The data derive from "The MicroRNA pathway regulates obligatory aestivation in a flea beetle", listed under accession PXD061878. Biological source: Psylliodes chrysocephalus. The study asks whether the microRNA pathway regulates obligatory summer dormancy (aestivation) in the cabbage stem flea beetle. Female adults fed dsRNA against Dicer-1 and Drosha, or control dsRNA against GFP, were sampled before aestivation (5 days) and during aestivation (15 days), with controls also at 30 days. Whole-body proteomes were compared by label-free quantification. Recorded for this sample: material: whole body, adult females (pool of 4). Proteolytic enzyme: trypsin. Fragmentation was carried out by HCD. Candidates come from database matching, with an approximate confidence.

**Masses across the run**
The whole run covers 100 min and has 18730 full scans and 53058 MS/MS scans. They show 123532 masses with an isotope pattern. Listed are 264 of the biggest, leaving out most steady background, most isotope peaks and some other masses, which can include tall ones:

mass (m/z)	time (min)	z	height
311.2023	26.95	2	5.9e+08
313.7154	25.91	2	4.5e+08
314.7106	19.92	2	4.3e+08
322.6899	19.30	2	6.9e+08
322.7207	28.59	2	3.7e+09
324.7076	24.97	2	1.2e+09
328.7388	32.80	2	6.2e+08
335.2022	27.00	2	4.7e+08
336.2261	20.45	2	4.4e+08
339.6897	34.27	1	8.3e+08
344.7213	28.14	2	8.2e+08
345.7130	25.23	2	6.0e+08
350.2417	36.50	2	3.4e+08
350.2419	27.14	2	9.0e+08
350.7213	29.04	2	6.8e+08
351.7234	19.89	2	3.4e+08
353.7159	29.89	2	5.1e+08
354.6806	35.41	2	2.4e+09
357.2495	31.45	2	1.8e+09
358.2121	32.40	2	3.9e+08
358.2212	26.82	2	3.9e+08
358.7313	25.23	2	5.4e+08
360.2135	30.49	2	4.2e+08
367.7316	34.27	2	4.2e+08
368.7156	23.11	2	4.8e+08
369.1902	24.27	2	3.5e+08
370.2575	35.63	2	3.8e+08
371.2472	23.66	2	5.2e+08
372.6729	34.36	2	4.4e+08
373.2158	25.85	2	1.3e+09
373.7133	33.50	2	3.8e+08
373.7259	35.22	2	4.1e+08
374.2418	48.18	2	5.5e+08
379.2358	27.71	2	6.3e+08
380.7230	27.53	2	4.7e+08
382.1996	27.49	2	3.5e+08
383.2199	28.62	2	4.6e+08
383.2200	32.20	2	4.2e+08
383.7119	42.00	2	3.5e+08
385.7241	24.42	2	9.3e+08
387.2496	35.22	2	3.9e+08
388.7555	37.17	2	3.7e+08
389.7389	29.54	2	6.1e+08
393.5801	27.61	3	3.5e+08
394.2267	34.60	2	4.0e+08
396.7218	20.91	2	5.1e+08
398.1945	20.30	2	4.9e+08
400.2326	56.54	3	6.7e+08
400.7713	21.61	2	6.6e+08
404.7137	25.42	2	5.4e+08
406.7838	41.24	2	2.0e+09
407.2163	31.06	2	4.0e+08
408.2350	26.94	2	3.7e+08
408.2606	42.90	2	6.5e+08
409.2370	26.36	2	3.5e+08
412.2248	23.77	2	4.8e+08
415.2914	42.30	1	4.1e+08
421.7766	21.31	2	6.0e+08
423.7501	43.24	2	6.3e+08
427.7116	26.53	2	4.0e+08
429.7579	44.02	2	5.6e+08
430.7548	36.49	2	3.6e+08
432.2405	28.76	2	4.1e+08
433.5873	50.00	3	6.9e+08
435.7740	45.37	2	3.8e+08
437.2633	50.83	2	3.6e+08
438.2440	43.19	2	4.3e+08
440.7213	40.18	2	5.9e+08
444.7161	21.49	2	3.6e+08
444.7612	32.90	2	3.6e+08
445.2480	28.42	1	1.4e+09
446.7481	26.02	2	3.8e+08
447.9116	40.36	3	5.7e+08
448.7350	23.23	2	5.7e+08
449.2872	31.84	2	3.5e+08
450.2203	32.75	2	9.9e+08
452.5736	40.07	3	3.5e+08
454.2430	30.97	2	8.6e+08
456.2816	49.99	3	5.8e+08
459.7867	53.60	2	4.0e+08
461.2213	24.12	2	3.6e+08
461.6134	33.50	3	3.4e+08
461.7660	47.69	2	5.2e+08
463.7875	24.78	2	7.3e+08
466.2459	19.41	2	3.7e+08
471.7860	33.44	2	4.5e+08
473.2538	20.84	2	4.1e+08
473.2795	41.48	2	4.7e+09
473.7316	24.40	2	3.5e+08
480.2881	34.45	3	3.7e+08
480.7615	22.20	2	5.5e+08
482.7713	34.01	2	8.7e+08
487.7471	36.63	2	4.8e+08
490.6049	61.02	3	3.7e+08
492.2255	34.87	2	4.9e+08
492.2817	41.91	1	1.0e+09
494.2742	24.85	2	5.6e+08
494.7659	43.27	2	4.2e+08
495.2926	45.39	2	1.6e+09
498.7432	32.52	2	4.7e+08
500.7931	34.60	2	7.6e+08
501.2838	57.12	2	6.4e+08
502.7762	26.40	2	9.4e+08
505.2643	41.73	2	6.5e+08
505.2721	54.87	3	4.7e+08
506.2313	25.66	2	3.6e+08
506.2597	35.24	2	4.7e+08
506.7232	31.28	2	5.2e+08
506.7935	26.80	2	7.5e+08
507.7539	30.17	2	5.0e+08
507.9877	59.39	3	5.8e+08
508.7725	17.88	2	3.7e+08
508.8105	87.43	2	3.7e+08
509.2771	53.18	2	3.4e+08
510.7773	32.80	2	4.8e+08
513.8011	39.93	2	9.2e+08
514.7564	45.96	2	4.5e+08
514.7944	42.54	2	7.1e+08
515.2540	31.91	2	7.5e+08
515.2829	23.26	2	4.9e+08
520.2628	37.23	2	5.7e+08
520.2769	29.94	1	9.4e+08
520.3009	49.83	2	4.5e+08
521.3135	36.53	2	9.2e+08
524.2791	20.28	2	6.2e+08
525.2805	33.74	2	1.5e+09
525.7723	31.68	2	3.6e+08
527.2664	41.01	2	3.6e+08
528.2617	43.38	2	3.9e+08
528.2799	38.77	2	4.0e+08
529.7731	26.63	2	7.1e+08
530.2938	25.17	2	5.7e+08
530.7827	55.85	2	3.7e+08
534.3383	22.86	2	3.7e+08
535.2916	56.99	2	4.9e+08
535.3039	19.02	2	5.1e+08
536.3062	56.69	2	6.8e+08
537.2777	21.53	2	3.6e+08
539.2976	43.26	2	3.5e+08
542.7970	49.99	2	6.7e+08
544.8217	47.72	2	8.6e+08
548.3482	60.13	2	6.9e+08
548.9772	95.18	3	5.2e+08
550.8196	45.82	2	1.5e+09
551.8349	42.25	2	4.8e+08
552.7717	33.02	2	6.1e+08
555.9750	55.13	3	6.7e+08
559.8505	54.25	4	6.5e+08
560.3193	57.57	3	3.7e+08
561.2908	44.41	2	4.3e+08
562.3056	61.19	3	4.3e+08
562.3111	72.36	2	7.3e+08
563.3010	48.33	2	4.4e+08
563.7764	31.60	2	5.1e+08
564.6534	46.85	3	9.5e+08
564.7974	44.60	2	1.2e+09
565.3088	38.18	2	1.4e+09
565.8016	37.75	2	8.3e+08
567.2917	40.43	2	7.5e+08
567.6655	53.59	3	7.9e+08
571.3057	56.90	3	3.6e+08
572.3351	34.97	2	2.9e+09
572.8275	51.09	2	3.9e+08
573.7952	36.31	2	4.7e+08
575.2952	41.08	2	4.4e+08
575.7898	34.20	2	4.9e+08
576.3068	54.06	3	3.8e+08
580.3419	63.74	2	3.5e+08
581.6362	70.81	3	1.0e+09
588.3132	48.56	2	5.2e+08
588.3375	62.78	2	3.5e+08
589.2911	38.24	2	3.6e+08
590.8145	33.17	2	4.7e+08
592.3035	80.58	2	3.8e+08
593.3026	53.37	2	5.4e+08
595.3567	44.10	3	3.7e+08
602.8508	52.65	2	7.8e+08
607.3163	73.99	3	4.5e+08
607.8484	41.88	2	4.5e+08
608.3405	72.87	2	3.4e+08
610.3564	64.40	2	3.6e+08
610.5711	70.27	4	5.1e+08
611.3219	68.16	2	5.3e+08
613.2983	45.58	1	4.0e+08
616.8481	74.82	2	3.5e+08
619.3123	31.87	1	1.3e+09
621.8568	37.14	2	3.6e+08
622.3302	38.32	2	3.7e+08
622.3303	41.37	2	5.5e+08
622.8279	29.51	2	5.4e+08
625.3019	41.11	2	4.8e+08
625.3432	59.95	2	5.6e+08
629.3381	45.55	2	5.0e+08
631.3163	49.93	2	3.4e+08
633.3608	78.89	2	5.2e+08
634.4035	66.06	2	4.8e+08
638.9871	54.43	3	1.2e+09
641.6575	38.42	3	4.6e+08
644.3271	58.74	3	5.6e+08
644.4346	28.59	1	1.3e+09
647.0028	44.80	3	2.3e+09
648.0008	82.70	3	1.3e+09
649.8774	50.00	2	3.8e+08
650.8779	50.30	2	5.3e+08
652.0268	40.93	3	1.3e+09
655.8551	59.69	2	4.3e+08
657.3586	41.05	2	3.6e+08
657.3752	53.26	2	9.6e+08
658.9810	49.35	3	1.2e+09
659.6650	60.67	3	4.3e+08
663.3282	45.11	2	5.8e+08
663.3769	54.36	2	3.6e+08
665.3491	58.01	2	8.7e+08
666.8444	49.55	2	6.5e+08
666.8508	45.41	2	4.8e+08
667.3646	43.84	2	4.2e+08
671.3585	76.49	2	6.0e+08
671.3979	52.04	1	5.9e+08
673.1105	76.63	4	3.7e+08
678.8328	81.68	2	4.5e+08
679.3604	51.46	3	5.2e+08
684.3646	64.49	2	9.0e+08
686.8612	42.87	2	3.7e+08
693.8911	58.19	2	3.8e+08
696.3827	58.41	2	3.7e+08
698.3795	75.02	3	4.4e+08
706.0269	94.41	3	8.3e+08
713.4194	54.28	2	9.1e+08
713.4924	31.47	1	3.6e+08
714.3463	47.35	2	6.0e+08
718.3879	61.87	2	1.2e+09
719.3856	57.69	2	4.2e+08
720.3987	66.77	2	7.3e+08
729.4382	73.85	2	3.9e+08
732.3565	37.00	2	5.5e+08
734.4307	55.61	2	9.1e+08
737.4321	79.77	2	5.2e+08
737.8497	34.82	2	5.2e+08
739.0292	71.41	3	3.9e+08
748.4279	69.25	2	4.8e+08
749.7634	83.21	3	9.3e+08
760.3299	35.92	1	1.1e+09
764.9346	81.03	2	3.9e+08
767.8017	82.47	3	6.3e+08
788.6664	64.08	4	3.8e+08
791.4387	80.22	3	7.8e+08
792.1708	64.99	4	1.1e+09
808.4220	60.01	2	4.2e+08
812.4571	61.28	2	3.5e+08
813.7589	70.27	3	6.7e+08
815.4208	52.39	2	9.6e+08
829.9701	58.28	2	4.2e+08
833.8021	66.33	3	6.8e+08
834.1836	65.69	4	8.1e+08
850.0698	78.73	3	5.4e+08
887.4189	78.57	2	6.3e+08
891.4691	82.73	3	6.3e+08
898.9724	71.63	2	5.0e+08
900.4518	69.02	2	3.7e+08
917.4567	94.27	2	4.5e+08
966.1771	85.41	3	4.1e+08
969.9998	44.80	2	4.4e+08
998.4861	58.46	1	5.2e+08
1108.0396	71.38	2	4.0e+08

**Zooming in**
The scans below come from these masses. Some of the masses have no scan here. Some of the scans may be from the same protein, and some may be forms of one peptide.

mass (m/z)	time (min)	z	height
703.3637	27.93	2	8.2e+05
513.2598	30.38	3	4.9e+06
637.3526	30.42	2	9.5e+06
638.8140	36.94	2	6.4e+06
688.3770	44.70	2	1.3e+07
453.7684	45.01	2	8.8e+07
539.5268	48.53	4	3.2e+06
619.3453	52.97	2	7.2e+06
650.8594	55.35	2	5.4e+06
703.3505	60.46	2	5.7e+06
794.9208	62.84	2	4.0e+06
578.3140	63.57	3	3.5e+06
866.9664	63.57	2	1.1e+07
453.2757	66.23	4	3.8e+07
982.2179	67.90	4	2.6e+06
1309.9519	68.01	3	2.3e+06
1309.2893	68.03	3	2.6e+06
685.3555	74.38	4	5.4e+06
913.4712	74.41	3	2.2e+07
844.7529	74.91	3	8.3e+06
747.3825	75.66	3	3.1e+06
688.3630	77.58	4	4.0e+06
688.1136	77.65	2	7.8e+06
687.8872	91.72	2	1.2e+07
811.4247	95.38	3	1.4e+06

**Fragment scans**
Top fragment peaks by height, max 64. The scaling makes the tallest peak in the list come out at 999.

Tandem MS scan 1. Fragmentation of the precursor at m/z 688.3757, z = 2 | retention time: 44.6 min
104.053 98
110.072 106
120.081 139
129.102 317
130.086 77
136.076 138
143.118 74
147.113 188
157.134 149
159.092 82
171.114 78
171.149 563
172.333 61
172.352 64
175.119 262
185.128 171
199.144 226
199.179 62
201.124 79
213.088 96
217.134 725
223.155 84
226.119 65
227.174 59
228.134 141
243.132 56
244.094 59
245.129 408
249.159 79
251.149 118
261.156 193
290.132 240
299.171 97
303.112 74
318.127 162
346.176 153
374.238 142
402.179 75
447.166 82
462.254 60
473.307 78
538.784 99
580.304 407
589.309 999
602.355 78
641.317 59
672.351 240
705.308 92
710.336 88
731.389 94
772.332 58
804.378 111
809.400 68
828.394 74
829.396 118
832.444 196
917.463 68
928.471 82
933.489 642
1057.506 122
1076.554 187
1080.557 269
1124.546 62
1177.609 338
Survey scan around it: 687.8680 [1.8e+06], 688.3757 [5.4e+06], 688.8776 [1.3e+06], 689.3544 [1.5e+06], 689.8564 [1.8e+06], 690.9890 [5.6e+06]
Peak identities: [(120.081, "immonium F"), (129.102, "y1-18"), (130.086, "y1-17"), (147.113, "y1"), (171.149, "a2"), (199.144, "b2"), (217.134, "internal-PF-28"), (228.134, "internal-LN"), (245.129, "internal-PF"), (261.156, "y2"), (346.176, "internal-PFT"), (374.238, "y3"), (473.307, "y4"), (580.304, "y10-18^2+"), (589.309, "y10^2+"), (602.355, "y5"), (705.308, "internal-PFTTEE"), (731.389, "y6"), (832.444, "y7"), (933.489, "y8"), (1080.557, "y9"), (1177.609, "y10")]
Match: VVPFTTEEVLNK
ID confidence: 99%

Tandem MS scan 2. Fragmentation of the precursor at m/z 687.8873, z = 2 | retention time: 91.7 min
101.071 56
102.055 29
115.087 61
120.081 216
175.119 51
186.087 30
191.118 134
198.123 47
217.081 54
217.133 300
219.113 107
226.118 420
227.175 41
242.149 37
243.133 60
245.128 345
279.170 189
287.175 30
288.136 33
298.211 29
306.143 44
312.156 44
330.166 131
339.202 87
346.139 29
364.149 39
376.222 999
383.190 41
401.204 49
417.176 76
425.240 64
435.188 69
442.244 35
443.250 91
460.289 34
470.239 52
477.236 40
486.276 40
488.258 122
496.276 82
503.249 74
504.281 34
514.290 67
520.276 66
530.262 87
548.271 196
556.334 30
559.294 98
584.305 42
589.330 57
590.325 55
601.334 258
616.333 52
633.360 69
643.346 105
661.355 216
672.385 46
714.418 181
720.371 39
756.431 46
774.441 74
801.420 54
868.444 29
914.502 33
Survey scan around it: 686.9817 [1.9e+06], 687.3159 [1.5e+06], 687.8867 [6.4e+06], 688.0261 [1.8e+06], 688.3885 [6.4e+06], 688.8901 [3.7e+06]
Peak identities: [(175.119, "y1"), (346.139, "b3-18"), (364.149, "b3"), (442.244, "y4-17"), (477.236, "b4"), (584.305, "y6-17"), (590.325, "b5"), (601.334, "y6"), (672.385, "y7"), (756.431, "b7-18"), (774.441, "b7")]
Match: YQ[Deamidated]AIILAAAGLNR
ID confidence: 40%
Alternative assignments: another sequence or form (confidence 60%)

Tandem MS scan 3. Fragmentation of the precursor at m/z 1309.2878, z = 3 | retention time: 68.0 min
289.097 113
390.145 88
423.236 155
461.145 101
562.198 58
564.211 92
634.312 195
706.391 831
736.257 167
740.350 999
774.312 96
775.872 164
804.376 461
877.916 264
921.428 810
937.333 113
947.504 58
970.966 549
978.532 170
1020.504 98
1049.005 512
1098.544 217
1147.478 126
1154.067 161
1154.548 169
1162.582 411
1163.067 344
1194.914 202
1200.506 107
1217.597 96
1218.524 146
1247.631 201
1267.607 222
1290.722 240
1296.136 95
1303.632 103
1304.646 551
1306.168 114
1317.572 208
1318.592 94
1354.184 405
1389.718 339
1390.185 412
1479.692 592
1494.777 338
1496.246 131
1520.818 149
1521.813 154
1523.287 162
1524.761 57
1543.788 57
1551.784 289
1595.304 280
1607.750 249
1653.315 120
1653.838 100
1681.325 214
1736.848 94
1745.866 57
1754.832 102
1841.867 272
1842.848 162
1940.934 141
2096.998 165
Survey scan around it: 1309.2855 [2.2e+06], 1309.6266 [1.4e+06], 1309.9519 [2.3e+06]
Peak identities: [(289.097, "internal-C[Carbamidomethyl]Q"), (390.145, "internal-TC[Carbamidomethyl]Q"), (423.236, "y3"), (461.145, "internal-C[Carbamidomethyl]QGD"), (564.211, "b5"), (634.312, "y11^2+"), (706.391, "y6"), (736.257, "b7"), (740.350, "y13^2+"), (775.872, "y14^2+"), (804.376, "y15^2+"), (877.916, "y16^2+"), (921.428, "y17^2+"), (937.333, "b10"), (970.966, "y18^2+"), (978.532, "y9"), (1020.504, "y19^2+"), (1049.005, "y20^2+"), (1098.544, "y21^2+"), (1147.478, "b12"), (1154.067, "y22-17^2+"), (1162.582, "y22^2+"), (1200.506, "b13-18"), (1218.524, "b13"), (1247.631, "y24^2+"), (1267.607, "y11"), (1296.136, "y25-17^2+"), (1304.646, "y25^2+"), (1317.572, "b14"), (1354.184, "y26^2+"), (1389.718, "y27^2+"), (1479.692, "y13"), (1494.777, "y29^2+"), (1523.287, "y30^2+"), (1551.784, "y31^2+"), (1595.304, "y32^2+"), (1607.750, "y15"), (1681.325, "y34^2+"), (1736.848, "y35-17^2+"), (1754.832, "y16"), (1841.867, "y17"), (1940.934, "y18"), (2096.998, "y20")]
Match: SSTC[Carbamidomethyl]QGDSGGPLAVNGIQVGVVSFGAPDC[Carbamidomethyl]ESGKPSVFTR at M+1
ID confidence: 99%

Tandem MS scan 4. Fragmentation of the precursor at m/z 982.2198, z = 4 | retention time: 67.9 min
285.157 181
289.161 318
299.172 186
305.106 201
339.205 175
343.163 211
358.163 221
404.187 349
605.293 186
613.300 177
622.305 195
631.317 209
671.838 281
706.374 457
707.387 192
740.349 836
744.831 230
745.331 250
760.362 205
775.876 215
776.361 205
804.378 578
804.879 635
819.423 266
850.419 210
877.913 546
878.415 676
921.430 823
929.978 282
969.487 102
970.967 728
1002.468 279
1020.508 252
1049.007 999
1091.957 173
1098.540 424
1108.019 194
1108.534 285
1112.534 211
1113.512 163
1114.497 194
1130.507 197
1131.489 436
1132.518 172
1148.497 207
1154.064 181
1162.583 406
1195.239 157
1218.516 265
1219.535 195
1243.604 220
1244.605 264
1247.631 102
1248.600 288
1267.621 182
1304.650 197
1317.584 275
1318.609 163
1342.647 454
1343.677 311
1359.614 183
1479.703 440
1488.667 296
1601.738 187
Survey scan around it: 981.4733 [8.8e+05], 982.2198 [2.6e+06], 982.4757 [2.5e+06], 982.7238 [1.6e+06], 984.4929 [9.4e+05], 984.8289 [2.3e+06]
Peak identities: [(285.157, "internal-AVN"), (299.172, "internal-GIQ"), (339.205, "internal-GPLA"), (706.374, "y6"), (740.349, "y13^2+"), (775.876, "y14^2+"), (804.378, "y15^2+"), (804.879, "y15^2+ M+1"), (877.913, "y16^2+"), (878.415, "y16^2+ M+1"), (921.430, "y17^2+"), (970.967, "y18^2+"), (1020.508, "y19^2+"), (1049.007, "y20^2+"), (1098.540, "y21^2+"), (1154.064, "y22-17^2+"), (1162.583, "y22^2+"), (1218.516, "b13"), (1247.631, "y24^2+"), (1267.621, "y11"), (1304.650, "y25^2+"), (1317.584, "b14"), (1479.703, "y13"), (1488.667, "b16"), (1601.738, "b17")]
Match: SSTC[Carbamidomethyl]QGDSGGPLAVNGIQVGVVSFGAPDC[Carbamidomethyl]ESGKPSVFTR at M+1
ID confidence: 90%

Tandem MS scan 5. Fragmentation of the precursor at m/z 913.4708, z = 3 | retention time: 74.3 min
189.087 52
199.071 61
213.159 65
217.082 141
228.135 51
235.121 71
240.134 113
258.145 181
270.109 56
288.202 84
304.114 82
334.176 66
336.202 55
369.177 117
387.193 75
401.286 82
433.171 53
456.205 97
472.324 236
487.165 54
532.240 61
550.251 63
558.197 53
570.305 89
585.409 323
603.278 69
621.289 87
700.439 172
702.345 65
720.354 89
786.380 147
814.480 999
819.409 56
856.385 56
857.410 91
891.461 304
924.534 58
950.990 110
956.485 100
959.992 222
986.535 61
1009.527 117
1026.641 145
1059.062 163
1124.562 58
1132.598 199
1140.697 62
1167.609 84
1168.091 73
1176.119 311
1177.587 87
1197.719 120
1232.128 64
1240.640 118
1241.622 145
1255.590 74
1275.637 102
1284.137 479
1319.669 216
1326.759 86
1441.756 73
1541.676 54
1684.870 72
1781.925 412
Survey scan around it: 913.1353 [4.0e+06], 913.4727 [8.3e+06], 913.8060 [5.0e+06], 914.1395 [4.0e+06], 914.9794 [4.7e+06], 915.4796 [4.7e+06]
Peak identities: [(189.087, "internal-SE-28"), (199.071, "internal-SE-18"), (213.159, "internal-LV"), (217.082, "internal-SE"), (228.135, "internal-NL"), (235.121, "internal-HP"), (240.134, "b3-18"), (258.145, "b3"), (288.202, "y2"), (304.114, "internal-SES"), (334.176, "internal-SFV"), (336.202, "internal-VVH"), (369.177, "b4-18"), (387.193, "b4"), (401.286, "y3"), (456.205, "b5-18"), (472.324, "y4"), (585.409, "y5"), (603.278, "b6-18"), (621.289, "b6"), (700.439, "y6"), (702.345, "b7-18"), (720.354, "b7"), (814.480, "y7"), (856.385, "b16^2+"), (891.461, "y16^2+"), (950.990, "y17-18^2+"), (956.485, "b9"), (959.992, "y17^2+"), (1009.527, "y18^2+"), (1026.641, "y9"), (1059.062, "y19^2+"), (1132.598, "y20^2+"), (1167.609, "y21-17^2+"), (1176.119, "y21^2+"), (1232.128, "y22-17^2+"), (1240.640, "y22^2+"), (1275.637, "y23-17^2+"), (1284.137, "y23^2+"), (1319.669, "y24^2+"), (1326.759, "y12"), (1441.756, "y13"), (1684.870, "y15"), (1781.925, "y16")]
Match: VASESFVVHPGWDEGNLVNDIALIR at M+1
ID confidence: 99%

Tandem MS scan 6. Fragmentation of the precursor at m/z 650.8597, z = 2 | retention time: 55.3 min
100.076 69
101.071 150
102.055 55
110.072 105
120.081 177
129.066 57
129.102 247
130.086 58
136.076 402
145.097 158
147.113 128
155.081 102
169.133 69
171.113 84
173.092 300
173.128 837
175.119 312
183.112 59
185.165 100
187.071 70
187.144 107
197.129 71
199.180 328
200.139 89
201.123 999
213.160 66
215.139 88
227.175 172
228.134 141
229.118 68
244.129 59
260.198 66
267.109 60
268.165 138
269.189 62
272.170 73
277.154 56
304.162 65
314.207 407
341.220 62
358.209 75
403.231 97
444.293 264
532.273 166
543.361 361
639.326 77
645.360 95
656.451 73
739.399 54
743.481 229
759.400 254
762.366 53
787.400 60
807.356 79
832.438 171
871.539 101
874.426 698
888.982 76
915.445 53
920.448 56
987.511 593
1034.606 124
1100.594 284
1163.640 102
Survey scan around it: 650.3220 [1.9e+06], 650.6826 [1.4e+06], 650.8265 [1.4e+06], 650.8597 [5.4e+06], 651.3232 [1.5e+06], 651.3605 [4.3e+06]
Peak identities: [(102.055, "immonium E"), (173.128, "a2"), (175.119, "y1"), (183.112, "b2-18"), (199.180, "internal-LL-28"), (200.139, "internal-NL-28"), (201.123, "b2"), (227.175, "internal-LL"), (228.134, "internal-NL"), (229.118, "internal-LD"), (304.162, "y2"), (314.207, "b3"), (403.231, "y3"), (532.273, "y4"), (645.360, "y5"), (759.400, "y6"), (874.426, "y7"), (987.511, "y8"), (1100.594, "y9")]
Match: SLLLDNLEVER
ID confidence: 99%
Probable co-eluting peptide: ATLGEADKEYQSIVGLVR, 3+, precursor 650.35. Ions: b2 173.092, y4 444.293, y5 543.361, y7 743.481, y8 871.539, b9 915.445, y9 1034.606, y10 1163.640

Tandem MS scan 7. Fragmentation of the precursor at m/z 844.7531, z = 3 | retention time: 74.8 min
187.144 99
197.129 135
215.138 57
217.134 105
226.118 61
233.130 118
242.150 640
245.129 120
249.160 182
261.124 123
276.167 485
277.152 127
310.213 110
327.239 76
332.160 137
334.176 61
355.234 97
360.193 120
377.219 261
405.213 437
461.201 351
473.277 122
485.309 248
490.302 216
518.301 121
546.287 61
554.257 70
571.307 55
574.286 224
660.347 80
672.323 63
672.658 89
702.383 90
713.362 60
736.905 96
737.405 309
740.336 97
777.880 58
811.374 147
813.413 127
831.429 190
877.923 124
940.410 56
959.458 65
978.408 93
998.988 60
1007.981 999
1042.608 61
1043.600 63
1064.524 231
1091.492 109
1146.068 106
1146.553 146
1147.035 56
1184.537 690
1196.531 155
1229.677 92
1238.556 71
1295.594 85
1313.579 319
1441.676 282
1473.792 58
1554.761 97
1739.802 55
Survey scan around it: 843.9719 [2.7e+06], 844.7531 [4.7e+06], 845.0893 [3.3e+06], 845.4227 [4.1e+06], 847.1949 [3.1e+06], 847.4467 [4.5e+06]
Peak identities: [(217.134, "internal-PF-28"), (233.130, "internal-PY-28"), (242.150, "b3"), (245.129, "internal-PF"), (261.124, "internal-PY"), (276.167, "y2"), (332.160, "internal-PYA"), (377.219, "a4"), (405.213, "b4"), (461.201, "internal-PYAE"), (490.302, "a5"), (518.301, "b5"), (554.257, "y4"), (574.286, "internal-PYAEI"), (702.383, "internal-PYAEIK"), (740.336, "y5"), (777.880, "y12^2+"), (811.374, "y6"), (877.923, "y14^2+"), (940.410, "y7"), (959.458, "y15^2+"), (1007.981, "y16^2+"), (1064.524, "y17^2+"), (1184.537, "y9"), (1313.579, "y10"), (1441.676, "y11"), (1554.761, "y12")]
Match: GALYLPYAEIKEPFEAWYDTR
ID confidence: 99%
Probable co-eluting peptide: FGGM[Oxidation]HGFLDLFVGDNSYAQQWK, 3+, precursor 845.06. Ions: y5 660.347, b9 978.408, b10 1091.492, y10 1196.531, y11 1295.594

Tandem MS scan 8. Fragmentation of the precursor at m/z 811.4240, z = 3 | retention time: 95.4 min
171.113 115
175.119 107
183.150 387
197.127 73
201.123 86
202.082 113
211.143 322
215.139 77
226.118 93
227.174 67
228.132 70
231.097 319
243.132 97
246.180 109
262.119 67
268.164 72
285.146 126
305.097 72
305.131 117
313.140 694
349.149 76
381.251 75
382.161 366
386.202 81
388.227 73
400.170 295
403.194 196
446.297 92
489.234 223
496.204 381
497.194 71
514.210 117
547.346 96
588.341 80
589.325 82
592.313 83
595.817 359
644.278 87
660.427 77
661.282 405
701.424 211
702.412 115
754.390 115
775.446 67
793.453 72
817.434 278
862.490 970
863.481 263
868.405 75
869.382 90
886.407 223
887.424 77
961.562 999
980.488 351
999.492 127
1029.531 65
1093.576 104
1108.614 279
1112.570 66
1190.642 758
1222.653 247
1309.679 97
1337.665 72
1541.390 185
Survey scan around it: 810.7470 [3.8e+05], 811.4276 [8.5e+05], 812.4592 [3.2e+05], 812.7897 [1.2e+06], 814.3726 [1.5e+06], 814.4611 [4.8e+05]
Peak identities: [(175.119, "y1"), (489.234, "internal-PLYD"), (589.325, "y5"), (595.817, "y10^2+"), (644.278, "b6"), (702.412, "y6"), (817.434, "y7"), (868.405, "b8-18"), (869.382, "b8-17"), (886.407, "b8"), (980.488, "y8"), (999.492, "b9"), (1093.576, "y9"), (1112.570, "b10"), (1190.642, "y10")]
Match: TDNEAILELLEPLYDLETALR at M+1
ID confidence: 99%

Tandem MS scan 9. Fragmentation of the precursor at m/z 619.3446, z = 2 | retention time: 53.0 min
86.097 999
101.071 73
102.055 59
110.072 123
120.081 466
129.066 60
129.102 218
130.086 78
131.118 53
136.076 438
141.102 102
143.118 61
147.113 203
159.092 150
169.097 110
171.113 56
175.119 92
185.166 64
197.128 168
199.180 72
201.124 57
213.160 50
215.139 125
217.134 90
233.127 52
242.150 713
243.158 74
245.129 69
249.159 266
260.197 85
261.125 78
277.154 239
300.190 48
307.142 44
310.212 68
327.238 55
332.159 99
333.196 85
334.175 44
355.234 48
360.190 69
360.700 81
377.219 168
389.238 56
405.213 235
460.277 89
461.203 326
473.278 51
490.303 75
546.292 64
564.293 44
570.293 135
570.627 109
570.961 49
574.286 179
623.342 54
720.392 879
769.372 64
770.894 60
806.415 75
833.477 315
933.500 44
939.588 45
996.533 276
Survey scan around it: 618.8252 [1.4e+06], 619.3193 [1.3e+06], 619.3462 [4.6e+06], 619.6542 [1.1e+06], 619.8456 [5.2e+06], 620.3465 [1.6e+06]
Compared with scan 7, the neutral mass is about 1294.56 Da lighter. Recurring here: that scan's b3 and b4. Moved by the same mass, divided by the ion's charge: that scan's y11 to 147.113 (y1 here), y12 to 260.197 (y2 here), y16^2+ to 360.700 (y6^2+ here).
Peak identities: [(86.097, "immonium L/I"), (101.071, "a2"), (102.055, "immonium E"), (129.066, "b2"), (129.102, "y1-18"), (130.086, "y1-17"), (136.076, "immonium Y"), (147.113, "y1"), (233.127, "internal-PY-28"), (242.150, "b3"), (249.159, "internal-LY-28"), (260.197, "y2"), (261.125, "internal-PY"), (277.154, "internal-LY"), (332.159, "internal-PYA"), (360.700, "y6^2+"), (377.219, "a4"), (389.238, "y3"), (405.213, "b4"), (460.277, "y4"), (461.203, "internal-PYAE"), (574.286, "internal-PYAEI"), (623.342, "y5"), (720.392, "y6"), (833.477, "y7"), (996.533, "y8")]
Match: GALYLPYAEIK
ID confidence: 99%

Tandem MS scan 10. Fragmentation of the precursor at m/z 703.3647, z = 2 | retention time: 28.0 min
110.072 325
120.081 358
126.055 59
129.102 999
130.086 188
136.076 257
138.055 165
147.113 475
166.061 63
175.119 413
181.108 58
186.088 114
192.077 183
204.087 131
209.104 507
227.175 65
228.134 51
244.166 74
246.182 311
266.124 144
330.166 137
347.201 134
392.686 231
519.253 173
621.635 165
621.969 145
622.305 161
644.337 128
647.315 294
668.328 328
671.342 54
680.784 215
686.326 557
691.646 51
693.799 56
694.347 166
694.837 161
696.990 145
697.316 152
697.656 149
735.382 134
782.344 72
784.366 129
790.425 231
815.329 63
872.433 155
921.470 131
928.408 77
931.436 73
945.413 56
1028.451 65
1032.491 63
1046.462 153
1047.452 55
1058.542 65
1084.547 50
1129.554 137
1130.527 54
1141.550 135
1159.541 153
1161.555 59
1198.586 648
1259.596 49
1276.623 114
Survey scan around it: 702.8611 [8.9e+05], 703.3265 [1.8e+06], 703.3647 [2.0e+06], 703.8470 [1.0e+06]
Peak identities: [(120.081, "immonium F"), (129.102, "y1-18"), (130.086, "y1-17"), (136.076, "immonium Y"), (147.113, "y1"), (246.182, "y2"), (694.347, "parent-17^2+"), (782.344, "b6"), (945.413, "b7"), (1028.451, "b8-18"), (1046.462, "b8"), (1129.554, "y9"), (1159.541, "b9"), (1259.596, "y10-17"), (1276.623, "y10")]
Match: KFNNDYYTIVK at M+1
ID confidence: 99%

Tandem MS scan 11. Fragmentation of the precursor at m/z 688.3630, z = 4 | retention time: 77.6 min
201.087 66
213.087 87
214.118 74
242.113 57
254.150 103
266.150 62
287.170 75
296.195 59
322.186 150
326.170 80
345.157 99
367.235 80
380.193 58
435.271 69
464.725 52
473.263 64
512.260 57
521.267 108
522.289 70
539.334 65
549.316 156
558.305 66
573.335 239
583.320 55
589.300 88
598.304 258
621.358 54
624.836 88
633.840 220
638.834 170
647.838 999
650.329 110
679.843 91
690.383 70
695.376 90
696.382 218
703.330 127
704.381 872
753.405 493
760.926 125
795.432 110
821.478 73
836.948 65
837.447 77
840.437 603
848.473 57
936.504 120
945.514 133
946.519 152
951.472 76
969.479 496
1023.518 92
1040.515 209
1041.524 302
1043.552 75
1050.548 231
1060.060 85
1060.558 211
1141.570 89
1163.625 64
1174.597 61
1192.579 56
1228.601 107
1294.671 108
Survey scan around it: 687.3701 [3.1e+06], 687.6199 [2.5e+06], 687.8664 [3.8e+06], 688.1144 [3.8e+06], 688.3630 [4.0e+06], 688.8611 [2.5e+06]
Peak identities: [(201.087, "internal-AE"), (254.150, "internal-PGV"), (322.186, "y2"), (367.235, "internal-LPGV"), (380.193, "b3"), (435.271, "y3"), (464.725, "b7^2+"), (512.260, "b8-18^2+"), (521.267, "b8^2+"), (549.316, "y4"), (589.300, "b10-18^2+"), (598.304, "b10^2+"), (638.834, "b11-18^2+"), (647.838, "b11^2+"), (695.376, "b12-18^2+"), (696.382, "y5"), (703.330, "b5"), (704.381, "b12^2+"), (753.405, "y6"), (760.926, "b13^2+"), (795.432, "b14-18^2+"), (840.437, "y7"), (951.472, "y8-18"), (969.479, "y8"), (1023.518, "b8-18"), (1040.515, "y9"), (1041.524, "b8"), (1141.570, "y10"), (1228.601, "y11"), (1294.671, "b11")]
Match: ELHWHPQLPGVIISTAESGFNIFR at M+2
ID confidence: 99%

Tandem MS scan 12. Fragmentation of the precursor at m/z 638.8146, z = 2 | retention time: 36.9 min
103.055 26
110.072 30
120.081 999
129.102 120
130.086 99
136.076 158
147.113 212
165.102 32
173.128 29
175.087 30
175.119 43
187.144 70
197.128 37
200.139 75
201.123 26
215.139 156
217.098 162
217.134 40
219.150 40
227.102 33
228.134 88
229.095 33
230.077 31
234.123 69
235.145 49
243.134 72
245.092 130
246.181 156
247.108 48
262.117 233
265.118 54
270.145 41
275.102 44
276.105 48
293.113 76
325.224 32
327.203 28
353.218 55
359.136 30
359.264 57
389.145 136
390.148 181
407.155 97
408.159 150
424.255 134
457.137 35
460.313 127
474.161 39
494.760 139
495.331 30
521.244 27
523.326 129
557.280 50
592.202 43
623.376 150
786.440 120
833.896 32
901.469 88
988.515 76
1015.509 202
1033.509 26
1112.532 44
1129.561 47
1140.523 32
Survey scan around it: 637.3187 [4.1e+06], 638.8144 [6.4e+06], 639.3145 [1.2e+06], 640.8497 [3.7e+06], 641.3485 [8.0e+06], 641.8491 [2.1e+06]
Peak identities: [(120.081, "immonium F"), (129.102, "y1-18"), (130.086, "y1-17"), (136.076, "immonium Y"), (147.113, "y1"), (187.144, "internal-TI-28"), (197.128, "internal-TI-18"), (215.139, "internal-TI"), (229.095, "internal-NN"), (230.077, "internal-ND"), (234.123, "a2"), (245.092, "b2-17"), (246.181, "y2"), (247.108, "internal-YT-18"), (262.117, "b2"), (265.118, "internal-YT"), (359.136, "b3-17"), (359.264, "y3"), (460.313, "y4"), (474.161, "b4-17"), (623.376, "y5"), (786.440, "y6"), (901.469, "y7"), (1015.509, "y8"), (1112.532, "y9-17"), (1129.561, "y9")]
Match: FNNDYYTIVK
ID confidence: 99%

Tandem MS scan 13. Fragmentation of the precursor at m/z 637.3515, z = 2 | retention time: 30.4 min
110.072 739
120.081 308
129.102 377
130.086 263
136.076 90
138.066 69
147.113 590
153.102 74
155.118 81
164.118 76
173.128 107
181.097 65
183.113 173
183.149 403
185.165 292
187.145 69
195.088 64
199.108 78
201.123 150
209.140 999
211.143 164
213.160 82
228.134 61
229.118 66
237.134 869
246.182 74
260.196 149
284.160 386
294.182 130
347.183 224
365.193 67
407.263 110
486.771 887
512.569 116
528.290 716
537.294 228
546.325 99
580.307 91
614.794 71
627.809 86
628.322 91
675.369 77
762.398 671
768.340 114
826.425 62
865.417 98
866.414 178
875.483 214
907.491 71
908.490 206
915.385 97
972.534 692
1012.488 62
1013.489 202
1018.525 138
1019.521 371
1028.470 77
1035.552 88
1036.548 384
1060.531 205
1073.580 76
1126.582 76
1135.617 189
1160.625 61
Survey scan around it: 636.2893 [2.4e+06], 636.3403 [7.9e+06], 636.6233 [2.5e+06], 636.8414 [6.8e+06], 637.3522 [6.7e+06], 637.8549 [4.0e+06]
Peak identities: [(129.102, "y1-18"), (130.086, "y1-17"), (147.113, "y1"), (173.128, "a2"), (183.113, "b2-18"), (201.123, "b2"), (260.196, "y2"), (284.160, "b3-18"), (486.771, "y9^2+"), (528.290, "y10-18^2+"), (537.294, "y10^2+"), (546.325, "y5"), (675.369, "y6"), (762.398, "y7"), (875.483, "y8"), (972.534, "y9"), (1073.580, "y10"), (1160.625, "y11")]
Match: LSTPISETNAIK
ID confidence: 99%
Probable co-eluting peptide: HVQGGTLGDFIK, 2+, precursor 636.34. Ions: b2 237.134, b3 365.193, y3 407.263, b9 865.417, y9 907.491, b10 1012.488, y10 1035.552

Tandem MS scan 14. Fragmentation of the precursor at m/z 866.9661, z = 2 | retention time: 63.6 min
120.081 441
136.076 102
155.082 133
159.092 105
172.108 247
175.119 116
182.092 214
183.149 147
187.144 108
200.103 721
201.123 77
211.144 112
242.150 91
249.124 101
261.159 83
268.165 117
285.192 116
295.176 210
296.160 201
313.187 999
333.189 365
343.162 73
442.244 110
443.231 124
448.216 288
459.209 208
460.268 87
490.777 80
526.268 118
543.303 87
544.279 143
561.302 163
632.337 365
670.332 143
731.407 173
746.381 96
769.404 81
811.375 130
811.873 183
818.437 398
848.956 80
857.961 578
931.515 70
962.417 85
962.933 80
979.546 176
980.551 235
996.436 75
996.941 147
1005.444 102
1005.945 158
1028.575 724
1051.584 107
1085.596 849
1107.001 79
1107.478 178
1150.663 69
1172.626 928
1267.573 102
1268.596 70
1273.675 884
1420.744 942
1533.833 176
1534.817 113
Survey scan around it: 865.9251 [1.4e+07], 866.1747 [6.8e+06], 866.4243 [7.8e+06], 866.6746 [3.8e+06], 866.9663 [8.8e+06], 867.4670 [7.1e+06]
Peak identities: [(120.081, "immonium F"), (155.082, "internal-GP"), (172.108, "a2"), (175.119, "y1"), (182.092, "b2-18"), (183.149, "internal-PI-28"), (200.103, "b2"), (201.123, "internal-IS"), (211.144, "internal-PI"), (249.124, "internal-FT"), (261.159, "internal-IF"), (268.165, "internal-GPI"), (285.192, "a3"), (295.176, "b3-18"), (296.160, "b3-17"), (313.187, "b3"), (333.189, "y3"), (343.162, "internal-TSGP"), (442.244, "b4-18"), (443.231, "b4-17"), (448.216, "y4"), (543.303, "y11^2+"), (544.279, "b5-17"), (561.302, "b5"), (632.337, "y6"), (731.407, "y7"), (818.437, "y8"), (857.961, "parent-18^2+"), (931.515, "y9"), (1028.575, "y10"), (1085.596, "y11"), (1172.626, "b12"), (1273.675, "y13"), (1420.744, "y14"), (1533.833, "y15")]
Match: QAIFTSGPISVAIDASR
ID confidence: 99%

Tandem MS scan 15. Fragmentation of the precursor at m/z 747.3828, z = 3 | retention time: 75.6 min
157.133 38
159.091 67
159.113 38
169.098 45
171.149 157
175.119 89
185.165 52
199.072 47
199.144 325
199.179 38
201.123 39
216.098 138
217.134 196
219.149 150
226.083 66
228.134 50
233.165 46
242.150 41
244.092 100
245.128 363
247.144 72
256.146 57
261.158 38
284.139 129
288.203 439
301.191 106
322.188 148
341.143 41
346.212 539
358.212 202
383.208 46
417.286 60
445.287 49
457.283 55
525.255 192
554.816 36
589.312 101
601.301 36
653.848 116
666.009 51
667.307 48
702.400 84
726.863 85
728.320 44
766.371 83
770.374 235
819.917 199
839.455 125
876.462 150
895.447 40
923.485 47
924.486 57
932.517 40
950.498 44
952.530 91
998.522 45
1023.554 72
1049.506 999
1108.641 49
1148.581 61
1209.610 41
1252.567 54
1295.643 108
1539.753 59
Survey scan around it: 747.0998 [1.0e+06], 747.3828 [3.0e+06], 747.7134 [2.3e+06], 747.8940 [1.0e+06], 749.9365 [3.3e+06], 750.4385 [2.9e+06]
Peak identities: [(159.091, "immonium W"), (175.119, "y1"), (216.098, "a2"), (226.083, "b2-18"), (244.092, "b2"), (288.203, "y2"), (341.143, "b3"), (358.212, "internal-PFI"), (457.283, "internal-PFIV"), (554.816, "y9^2+"), (589.312, "y4"), (601.301, "b5"), (702.400, "y5"), (726.863, "y13^2+"), (770.374, "y14^2+"), (819.917, "y15^2+"), (839.455, "y6"), (876.462, "y16^2+"), (952.530, "y7"), (998.522, "y18^2+"), (1108.641, "y9"), (1539.753, "y14")]
Match: NEPFIVSGGDDGVLHIWDLR at M+1
ID confidence: 90%

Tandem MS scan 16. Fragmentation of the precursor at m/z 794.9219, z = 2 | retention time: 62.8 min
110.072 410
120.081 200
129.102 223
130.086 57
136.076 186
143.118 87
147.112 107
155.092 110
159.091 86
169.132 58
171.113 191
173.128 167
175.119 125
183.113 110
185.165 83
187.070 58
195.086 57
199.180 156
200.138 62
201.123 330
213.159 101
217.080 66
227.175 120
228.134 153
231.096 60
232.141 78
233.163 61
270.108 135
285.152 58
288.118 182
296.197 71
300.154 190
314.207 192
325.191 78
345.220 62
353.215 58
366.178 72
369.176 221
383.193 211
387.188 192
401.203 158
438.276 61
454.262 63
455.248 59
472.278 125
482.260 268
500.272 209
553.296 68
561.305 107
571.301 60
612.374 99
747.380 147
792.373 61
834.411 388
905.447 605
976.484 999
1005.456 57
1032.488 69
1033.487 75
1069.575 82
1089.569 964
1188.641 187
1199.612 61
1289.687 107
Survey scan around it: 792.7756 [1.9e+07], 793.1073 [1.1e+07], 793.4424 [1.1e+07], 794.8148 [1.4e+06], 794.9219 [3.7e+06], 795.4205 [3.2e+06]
Peak identities: [(143.118, "a2"), (159.091, "immonium W"), (171.113, "b2"), (173.128, "internal-TV-28"), (175.119, "y1"), (183.113, "internal-TV-18"), (185.165, "internal-VI-28"), (187.070, "internal-GE"), (201.123, "internal-TV"), (213.159, "internal-VI"), (217.080, "internal-SE"), (231.096, "internal-ET"), (232.141, "y2"), (270.108, "internal-GET-18"), (288.118, "internal-GET"), (296.197, "internal-TVI-18"), (300.154, "b3"), (314.207, "internal-TVI"), (383.193, "b4-18"), (387.188, "internal-GETV"), (401.203, "b4"), (472.278, "a5"), (482.260, "b5-18"), (500.272, "b5"), (561.305, "y5"), (747.380, "y6"), (834.411, "y7"), (905.447, "y8"), (976.484, "y9"), (1089.569, "y10"), (1188.641, "y11"), (1289.687, "y12")]
Match: IGETVIAASWSELGR
ID confidence: 99%

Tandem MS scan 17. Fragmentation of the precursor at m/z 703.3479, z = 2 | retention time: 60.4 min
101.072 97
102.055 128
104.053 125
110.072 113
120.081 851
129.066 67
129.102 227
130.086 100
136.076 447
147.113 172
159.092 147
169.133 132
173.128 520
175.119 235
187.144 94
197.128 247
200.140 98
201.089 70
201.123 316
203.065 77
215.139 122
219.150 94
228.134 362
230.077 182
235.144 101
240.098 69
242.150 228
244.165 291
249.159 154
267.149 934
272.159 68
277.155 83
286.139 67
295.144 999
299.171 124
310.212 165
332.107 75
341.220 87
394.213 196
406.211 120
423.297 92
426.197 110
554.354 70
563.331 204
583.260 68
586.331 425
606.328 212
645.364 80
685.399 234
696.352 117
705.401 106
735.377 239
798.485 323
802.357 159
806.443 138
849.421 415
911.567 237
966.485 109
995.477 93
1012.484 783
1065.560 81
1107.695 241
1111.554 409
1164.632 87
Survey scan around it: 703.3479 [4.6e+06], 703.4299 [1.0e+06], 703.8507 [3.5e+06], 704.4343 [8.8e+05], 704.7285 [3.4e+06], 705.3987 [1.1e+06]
Peak identities: [(101.072, "immonium Q"), (120.081, "immonium F"), (136.076, "immonium Y"), (175.119, "y1"), (242.150, "internal-LQ"), (267.149, "a2"), (286.139, "internal-GDL"), (295.144, "b2"), (394.213, "b3"), (563.331, "y4"), (735.377, "y6"), (849.421, "y7"), (1012.484, "y8"), (1111.554, "y9")]
Match: FFVYNGDLQFR
ID confidence: 99%

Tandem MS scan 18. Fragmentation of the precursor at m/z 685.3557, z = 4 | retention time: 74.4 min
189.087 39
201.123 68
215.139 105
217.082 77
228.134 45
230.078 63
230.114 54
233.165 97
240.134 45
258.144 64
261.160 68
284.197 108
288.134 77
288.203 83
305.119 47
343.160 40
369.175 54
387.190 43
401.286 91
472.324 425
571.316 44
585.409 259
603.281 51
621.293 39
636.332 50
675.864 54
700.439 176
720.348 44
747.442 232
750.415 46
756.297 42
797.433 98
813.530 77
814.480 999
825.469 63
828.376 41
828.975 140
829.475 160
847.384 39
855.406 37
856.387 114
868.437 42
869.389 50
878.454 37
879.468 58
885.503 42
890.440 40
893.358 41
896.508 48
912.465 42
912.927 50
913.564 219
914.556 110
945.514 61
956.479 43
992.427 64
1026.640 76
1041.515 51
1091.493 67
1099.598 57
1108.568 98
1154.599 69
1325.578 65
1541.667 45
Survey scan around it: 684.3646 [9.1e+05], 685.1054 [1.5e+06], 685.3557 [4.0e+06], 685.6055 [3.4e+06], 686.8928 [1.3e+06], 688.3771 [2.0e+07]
Peak identities: [(189.087, "internal-SE-28"), (217.082, "internal-SE"), (228.134, "internal-NL"), (230.078, "internal-ND"), (240.134, "b3-18"), (258.144, "b3"), (288.203, "y2"), (343.160, "internal-NDI"), (369.175, "b4-18"), (387.190, "b4"), (401.286, "y3"), (472.324, "y4"), (585.409, "y5"), (603.281, "b6-18"), (621.293, "b6"), (700.439, "y6"), (720.348, "b7"), (814.480, "y7"), (847.384, "b16-18^2+"), (856.387, "b16^2+"), (896.508, "y8-17"), (912.927, "b17^2+"), (913.564, "y8"), (956.479, "b9"), (1026.640, "y9")]
Match: VASESFVVHPGWDEGNLVNDIALIR at M+1
ID confidence: 99%

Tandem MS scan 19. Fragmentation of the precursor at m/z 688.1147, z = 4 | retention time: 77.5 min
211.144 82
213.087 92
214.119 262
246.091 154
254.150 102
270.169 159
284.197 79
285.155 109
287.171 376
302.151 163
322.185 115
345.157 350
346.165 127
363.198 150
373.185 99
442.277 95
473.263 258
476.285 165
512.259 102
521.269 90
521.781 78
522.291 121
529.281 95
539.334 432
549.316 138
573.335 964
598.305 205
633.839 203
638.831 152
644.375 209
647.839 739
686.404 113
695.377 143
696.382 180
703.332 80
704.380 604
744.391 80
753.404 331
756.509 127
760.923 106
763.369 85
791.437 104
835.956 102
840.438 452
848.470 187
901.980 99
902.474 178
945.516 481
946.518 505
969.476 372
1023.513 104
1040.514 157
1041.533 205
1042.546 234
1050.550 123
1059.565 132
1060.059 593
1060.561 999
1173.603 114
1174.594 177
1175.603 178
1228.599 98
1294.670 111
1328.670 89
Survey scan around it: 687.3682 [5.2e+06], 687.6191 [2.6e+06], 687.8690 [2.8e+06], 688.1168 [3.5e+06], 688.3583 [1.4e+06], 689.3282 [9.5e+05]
Peak identities: [(254.150, "internal-PGV"), (322.185, "y2"), (512.259, "b8-18^2+"), (521.269, "b8^2+"), (549.316, "y4"), (598.305, "b10^2+"), (638.831, "b11-18^2+"), (647.839, "b11^2+"), (695.377, "b12-18^2+"), (696.382, "y5"), (703.332, "b5"), (704.380, "b12^2+"), (753.404, "y6"), (760.923, "b13^2+"), (840.438, "y7"), (969.476, "y8"), (1023.513, "b8-18"), (1040.514, "y9"), (1041.533, "b8"), (1228.599, "y11"), (1294.670, "b11")]
Match: ELHWHPQLPGVIISTAESGFNIFR at M+1
ID confidence: 99%

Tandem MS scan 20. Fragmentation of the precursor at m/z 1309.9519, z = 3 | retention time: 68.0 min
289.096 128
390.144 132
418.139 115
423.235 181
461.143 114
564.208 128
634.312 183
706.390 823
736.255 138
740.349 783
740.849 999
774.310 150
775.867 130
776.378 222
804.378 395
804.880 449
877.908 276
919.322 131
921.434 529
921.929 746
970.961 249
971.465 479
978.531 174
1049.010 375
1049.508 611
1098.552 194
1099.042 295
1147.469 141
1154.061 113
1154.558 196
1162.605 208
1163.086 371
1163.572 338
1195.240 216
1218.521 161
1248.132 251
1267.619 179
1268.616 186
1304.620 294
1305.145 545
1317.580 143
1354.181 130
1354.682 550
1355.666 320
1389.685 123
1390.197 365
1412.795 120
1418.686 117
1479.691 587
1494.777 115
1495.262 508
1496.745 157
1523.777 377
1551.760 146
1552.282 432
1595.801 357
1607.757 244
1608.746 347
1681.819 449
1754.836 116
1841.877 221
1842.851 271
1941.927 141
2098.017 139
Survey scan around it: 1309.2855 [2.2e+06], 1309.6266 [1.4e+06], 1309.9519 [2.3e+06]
Peak identities: [(289.096, "internal-C[Carbamidomethyl]Q"), (390.144, "internal-TC[Carbamidomethyl]Q"), (418.139, "b4-18"), (423.235, "y3"), (461.143, "internal-C[Carbamidomethyl]QGD"), (564.208, "b5"), (634.312, "y11^2+"), (706.390, "y6"), (736.255, "b7"), (740.349, "y13^2+"), (740.849, "y13^2+ M+1"), (775.867, "y14^2+"), (804.378, "y15^2+"), (804.880, "y15^2+ M+1"), (877.908, "y16^2+"), (919.322, "b10-18"), (921.434, "y17^2+"), (921.929, "y17^2+ M+1"), (970.961, "y18^2+"), (971.465, "y18^2+ M+1"), (978.531, "y9"), (1049.010, "y20^2+"), (1049.508, "y20^2+ M+1"), (1098.552, "y21^2+"), (1147.469, "b12"), (1154.061, "y22-17^2+"), (1154.558, "y22-17^2+ M+1"), (1218.521, "b13"), (1267.619, "y11"), (1268.616, "y11 M+1"), (1305.145, "y25^2+"), (1317.580, "b14"), (1354.682, "y26^2+"), (1390.197, "y27^2+"), (1479.691, "y13"), (1495.262, "y29^2+"), (1523.777, "y30^2+"), (1552.282, "y31^2+"), (1595.801, "y32^2+"), (1607.757, "y15"), (1681.819, "y34^2+"), (1754.836, "y16"), (1841.877, "y17")]
Match: SSTC[Carbamidomethyl]QGDSGGPLAVN[Deamidated]GIQVGVVSFGAPDC[Carbamidomethyl]ESGKPSVFTR at M+2
ID confidence: 65%
Alternative assignments: SSTC[Carbamidomethyl]QGDSGGPLAVNGIQ[Deamidated]VGVVSFGAPDC[Carbamidomethyl]ESGKPSVFTR at M+2 (confidence 25%)

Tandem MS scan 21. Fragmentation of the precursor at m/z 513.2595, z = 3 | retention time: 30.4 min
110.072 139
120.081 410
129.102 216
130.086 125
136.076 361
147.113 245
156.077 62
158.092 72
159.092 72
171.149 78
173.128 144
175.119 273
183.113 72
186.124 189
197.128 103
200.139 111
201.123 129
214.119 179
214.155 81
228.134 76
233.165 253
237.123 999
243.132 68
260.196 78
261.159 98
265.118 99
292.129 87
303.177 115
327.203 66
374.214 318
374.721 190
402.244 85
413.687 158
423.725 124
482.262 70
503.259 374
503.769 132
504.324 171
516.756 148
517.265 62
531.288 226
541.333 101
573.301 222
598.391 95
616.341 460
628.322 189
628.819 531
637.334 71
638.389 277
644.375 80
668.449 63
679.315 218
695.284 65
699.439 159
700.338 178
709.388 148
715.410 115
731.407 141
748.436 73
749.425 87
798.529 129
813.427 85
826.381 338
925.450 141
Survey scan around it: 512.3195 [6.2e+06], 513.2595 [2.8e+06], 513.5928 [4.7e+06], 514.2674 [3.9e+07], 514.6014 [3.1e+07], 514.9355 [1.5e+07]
Peak identities: [(110.072, "immonium H"), (120.081, "immonium F"), (129.102, "y1-18"), (130.086, "y1-17"), (136.076, "immonium Y"), (147.113, "y1"), (237.123, "a2"), (260.196, "y2"), (265.118, "b2"), (423.725, "y8^2+"), (516.756, "y10^2+"), (573.301, "y11^2+"), (628.322, "y12-18^2+"), (628.819, "y12-17^2+"), (637.334, "y12^2+"), (709.388, "y7")]
Match: TYQLGEHGFGTSLK
ID confidence: 99%

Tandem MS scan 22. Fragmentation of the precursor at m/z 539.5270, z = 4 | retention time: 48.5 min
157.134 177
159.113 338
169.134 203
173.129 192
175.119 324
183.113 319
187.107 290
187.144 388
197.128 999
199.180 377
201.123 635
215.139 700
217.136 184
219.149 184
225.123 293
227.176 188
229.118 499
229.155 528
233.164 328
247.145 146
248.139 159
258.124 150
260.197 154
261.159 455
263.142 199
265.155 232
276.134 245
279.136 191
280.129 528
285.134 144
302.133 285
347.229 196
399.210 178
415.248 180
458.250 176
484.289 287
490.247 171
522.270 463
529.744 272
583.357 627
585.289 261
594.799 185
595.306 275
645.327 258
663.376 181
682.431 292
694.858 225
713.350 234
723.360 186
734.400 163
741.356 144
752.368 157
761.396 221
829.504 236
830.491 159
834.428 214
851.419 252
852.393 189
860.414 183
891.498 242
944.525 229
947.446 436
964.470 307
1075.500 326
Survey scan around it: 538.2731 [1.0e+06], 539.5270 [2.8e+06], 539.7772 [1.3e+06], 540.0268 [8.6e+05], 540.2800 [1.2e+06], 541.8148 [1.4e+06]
Peak identities: [(215.139, "a2"), (225.123, "b2-18"), (260.197, "y2"), (347.229, "y3"), (415.248, "y7^2+"), (484.289, "y4"), (583.357, "y5"), (595.306, "y16^3+"), (682.431, "y6"), (741.356, "y13-17^2+"), (829.504, "y7"), (944.525, "y8")]
Match: ELETALHTGC[Carbamidomethyl]VDFVVHSLK
ID confidence: 90%

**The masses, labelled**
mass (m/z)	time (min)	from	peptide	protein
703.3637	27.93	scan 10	KFNNDYYTIVK at M+1	Peptidase S1 domain-containing protein (A0A9P0D629)
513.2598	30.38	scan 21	TYQLGEHGFGTSLK	Digestive cysteine proteinase 1 (A0A9P0D2I4)
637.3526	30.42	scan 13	LSTPISETNAIK	Peptidase S1 domain-containing protein (A0A9P0D629)
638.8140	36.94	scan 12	FNNDYYTIVK	Peptidase S1 domain-containing protein (A0A9P0D629)
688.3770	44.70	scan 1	VVPFTTEEVLNK	Digestive cysteine proteinase 1 (A0A9P0D2I4)
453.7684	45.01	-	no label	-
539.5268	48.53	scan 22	ELETALHTGC[Carbamidomethyl]VDFVVHSLK	hydroxymethylbilane synthase (A0A9P0CZW6)
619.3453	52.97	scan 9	GALYLPYAEIK	Digestive cysteine proteinase 1 (A0A9P0D2I4)
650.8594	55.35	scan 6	SLLLDNLEVER	Uncharacterized protein (A0A9P0GAM3)
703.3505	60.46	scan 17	FFVYNGDLQFR	Uncharacterized protein (A0A9P0GAM3)
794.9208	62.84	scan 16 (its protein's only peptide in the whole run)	IGETVIAASWSELGR	Glutamate-rich WD repeat-containing protein 1 (A0A9P0CE91) (rests on one peptide)
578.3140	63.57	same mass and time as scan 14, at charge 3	QAIFTSGPISVAIDASR	Digestive cysteine proteinase 1 (A0A9P0D2I4)
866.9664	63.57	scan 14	QAIFTSGPISVAIDASR	Digestive cysteine proteinase 1 (A0A9P0D2I4)
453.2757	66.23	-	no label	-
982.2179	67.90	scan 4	SSTC[Carbamidomethyl]QGDSGGPLAVNGIQVGVVSFGAPDC[Carbamidomethyl]ESGKPSVFTR at M+1	Peptidase S1 domain-containing protein (A0A9P0D629)
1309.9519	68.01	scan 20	SSTC[Carbamidomethyl]QGDSGGPLAVN[Deamidated]GIQVGVVSFGAPDC[Carbamidomethyl]ESGKPSVFTR at M+2 (uncertain)	Peptidase S1 domain-containing protein (A0A9P0D629)
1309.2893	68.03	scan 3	SSTC[Carbamidomethyl]QGDSGGPLAVNGIQVGVVSFGAPDC[Carbamidomethyl]ESGKPSVFTR at M+1	Peptidase S1 domain-containing protein (A0A9P0D629)
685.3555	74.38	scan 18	VASESFVVHPGWDEGNLVNDIALIR at M+1	Peptidase S1 domain-containing protein (A0A9P0D629)
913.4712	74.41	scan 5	VASESFVVHPGWDEGNLVNDIALIR at M+1	Peptidase S1 domain-containing protein (A0A9P0D629)
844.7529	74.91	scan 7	GALYLPYAEIKEPFEAWYDTR	Digestive cysteine proteinase 1 (A0A9P0D2I4)
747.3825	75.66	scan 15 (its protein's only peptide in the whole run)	NEPFIVSGGDDGVLHIWDLR at M+1	Glutamate-rich WD repeat-containing protein 1 (A0A9P0CE91) (rests on one peptide)
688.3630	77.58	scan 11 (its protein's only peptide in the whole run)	ELHWHPQLPGVIISTAESGFNIFR at M+2	Glutamate-rich WD repeat-containing protein 1 (A0A9P0CE91) (rests on one peptide)
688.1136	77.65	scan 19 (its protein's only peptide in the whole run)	ELHWHPQLPGVIISTAESGFNIFR at M+1	Glutamate-rich WD repeat-containing protein 1 (A0A9P0CE91) (rests on one peptide)
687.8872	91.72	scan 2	YQ[Deamidated]AIILAAAGLNR (only a guess)	hydroxymethylbilane synthase (A0A9P0CZW6), if the peptide is right
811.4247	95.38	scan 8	TDNEAILELLEPLYDLETALR at M+1	hydroxymethylbilane synthase (A0A9P0CZW6)

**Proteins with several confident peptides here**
- Scans 1, 7, 9, 14 and 21: 5 peptides of Digestive cysteine proteinase 1 (PSYICH_LOCUS10579, A0A9P0D2I4). These scans cover residues 36-56, 71-96 and 453-469 of its 548 residues.
- Scans 3, 4, 5, 10, 12, 13, 18 and 20: 5 peptides of Peptidase S1 domain-containing protein (PSYICH_LOCUS12800, A0A9P0D629). These scans cover residues 114-150, 200-210 and 223-261 of its 277 residues.
- Scans 6 and 17: 2 peptides of Uncharacterized protein (PSYICH_LOCUS9051, A0A9P0GAM3). These scans cover residues 469-479 and 489-499 of its 637 residues.
- Scans 8 and 22: 2 peptides of hydroxymethylbilane synthase (PSYICH_LOCUS11540, A0A9P0CZW6). These scans cover residues 67-85 and 214-234 of its 469 residues. Scan 2 may belong here too.
- Scans 11, 15, 16 and 19: 3 peptides of Glutamate-rich WD repeat-containing protein 1 (PSYICH_LOCUS1289, A0A9P0CE91). These scans cover residues 157-171, 317-336 and 413-436 of its 440 residues.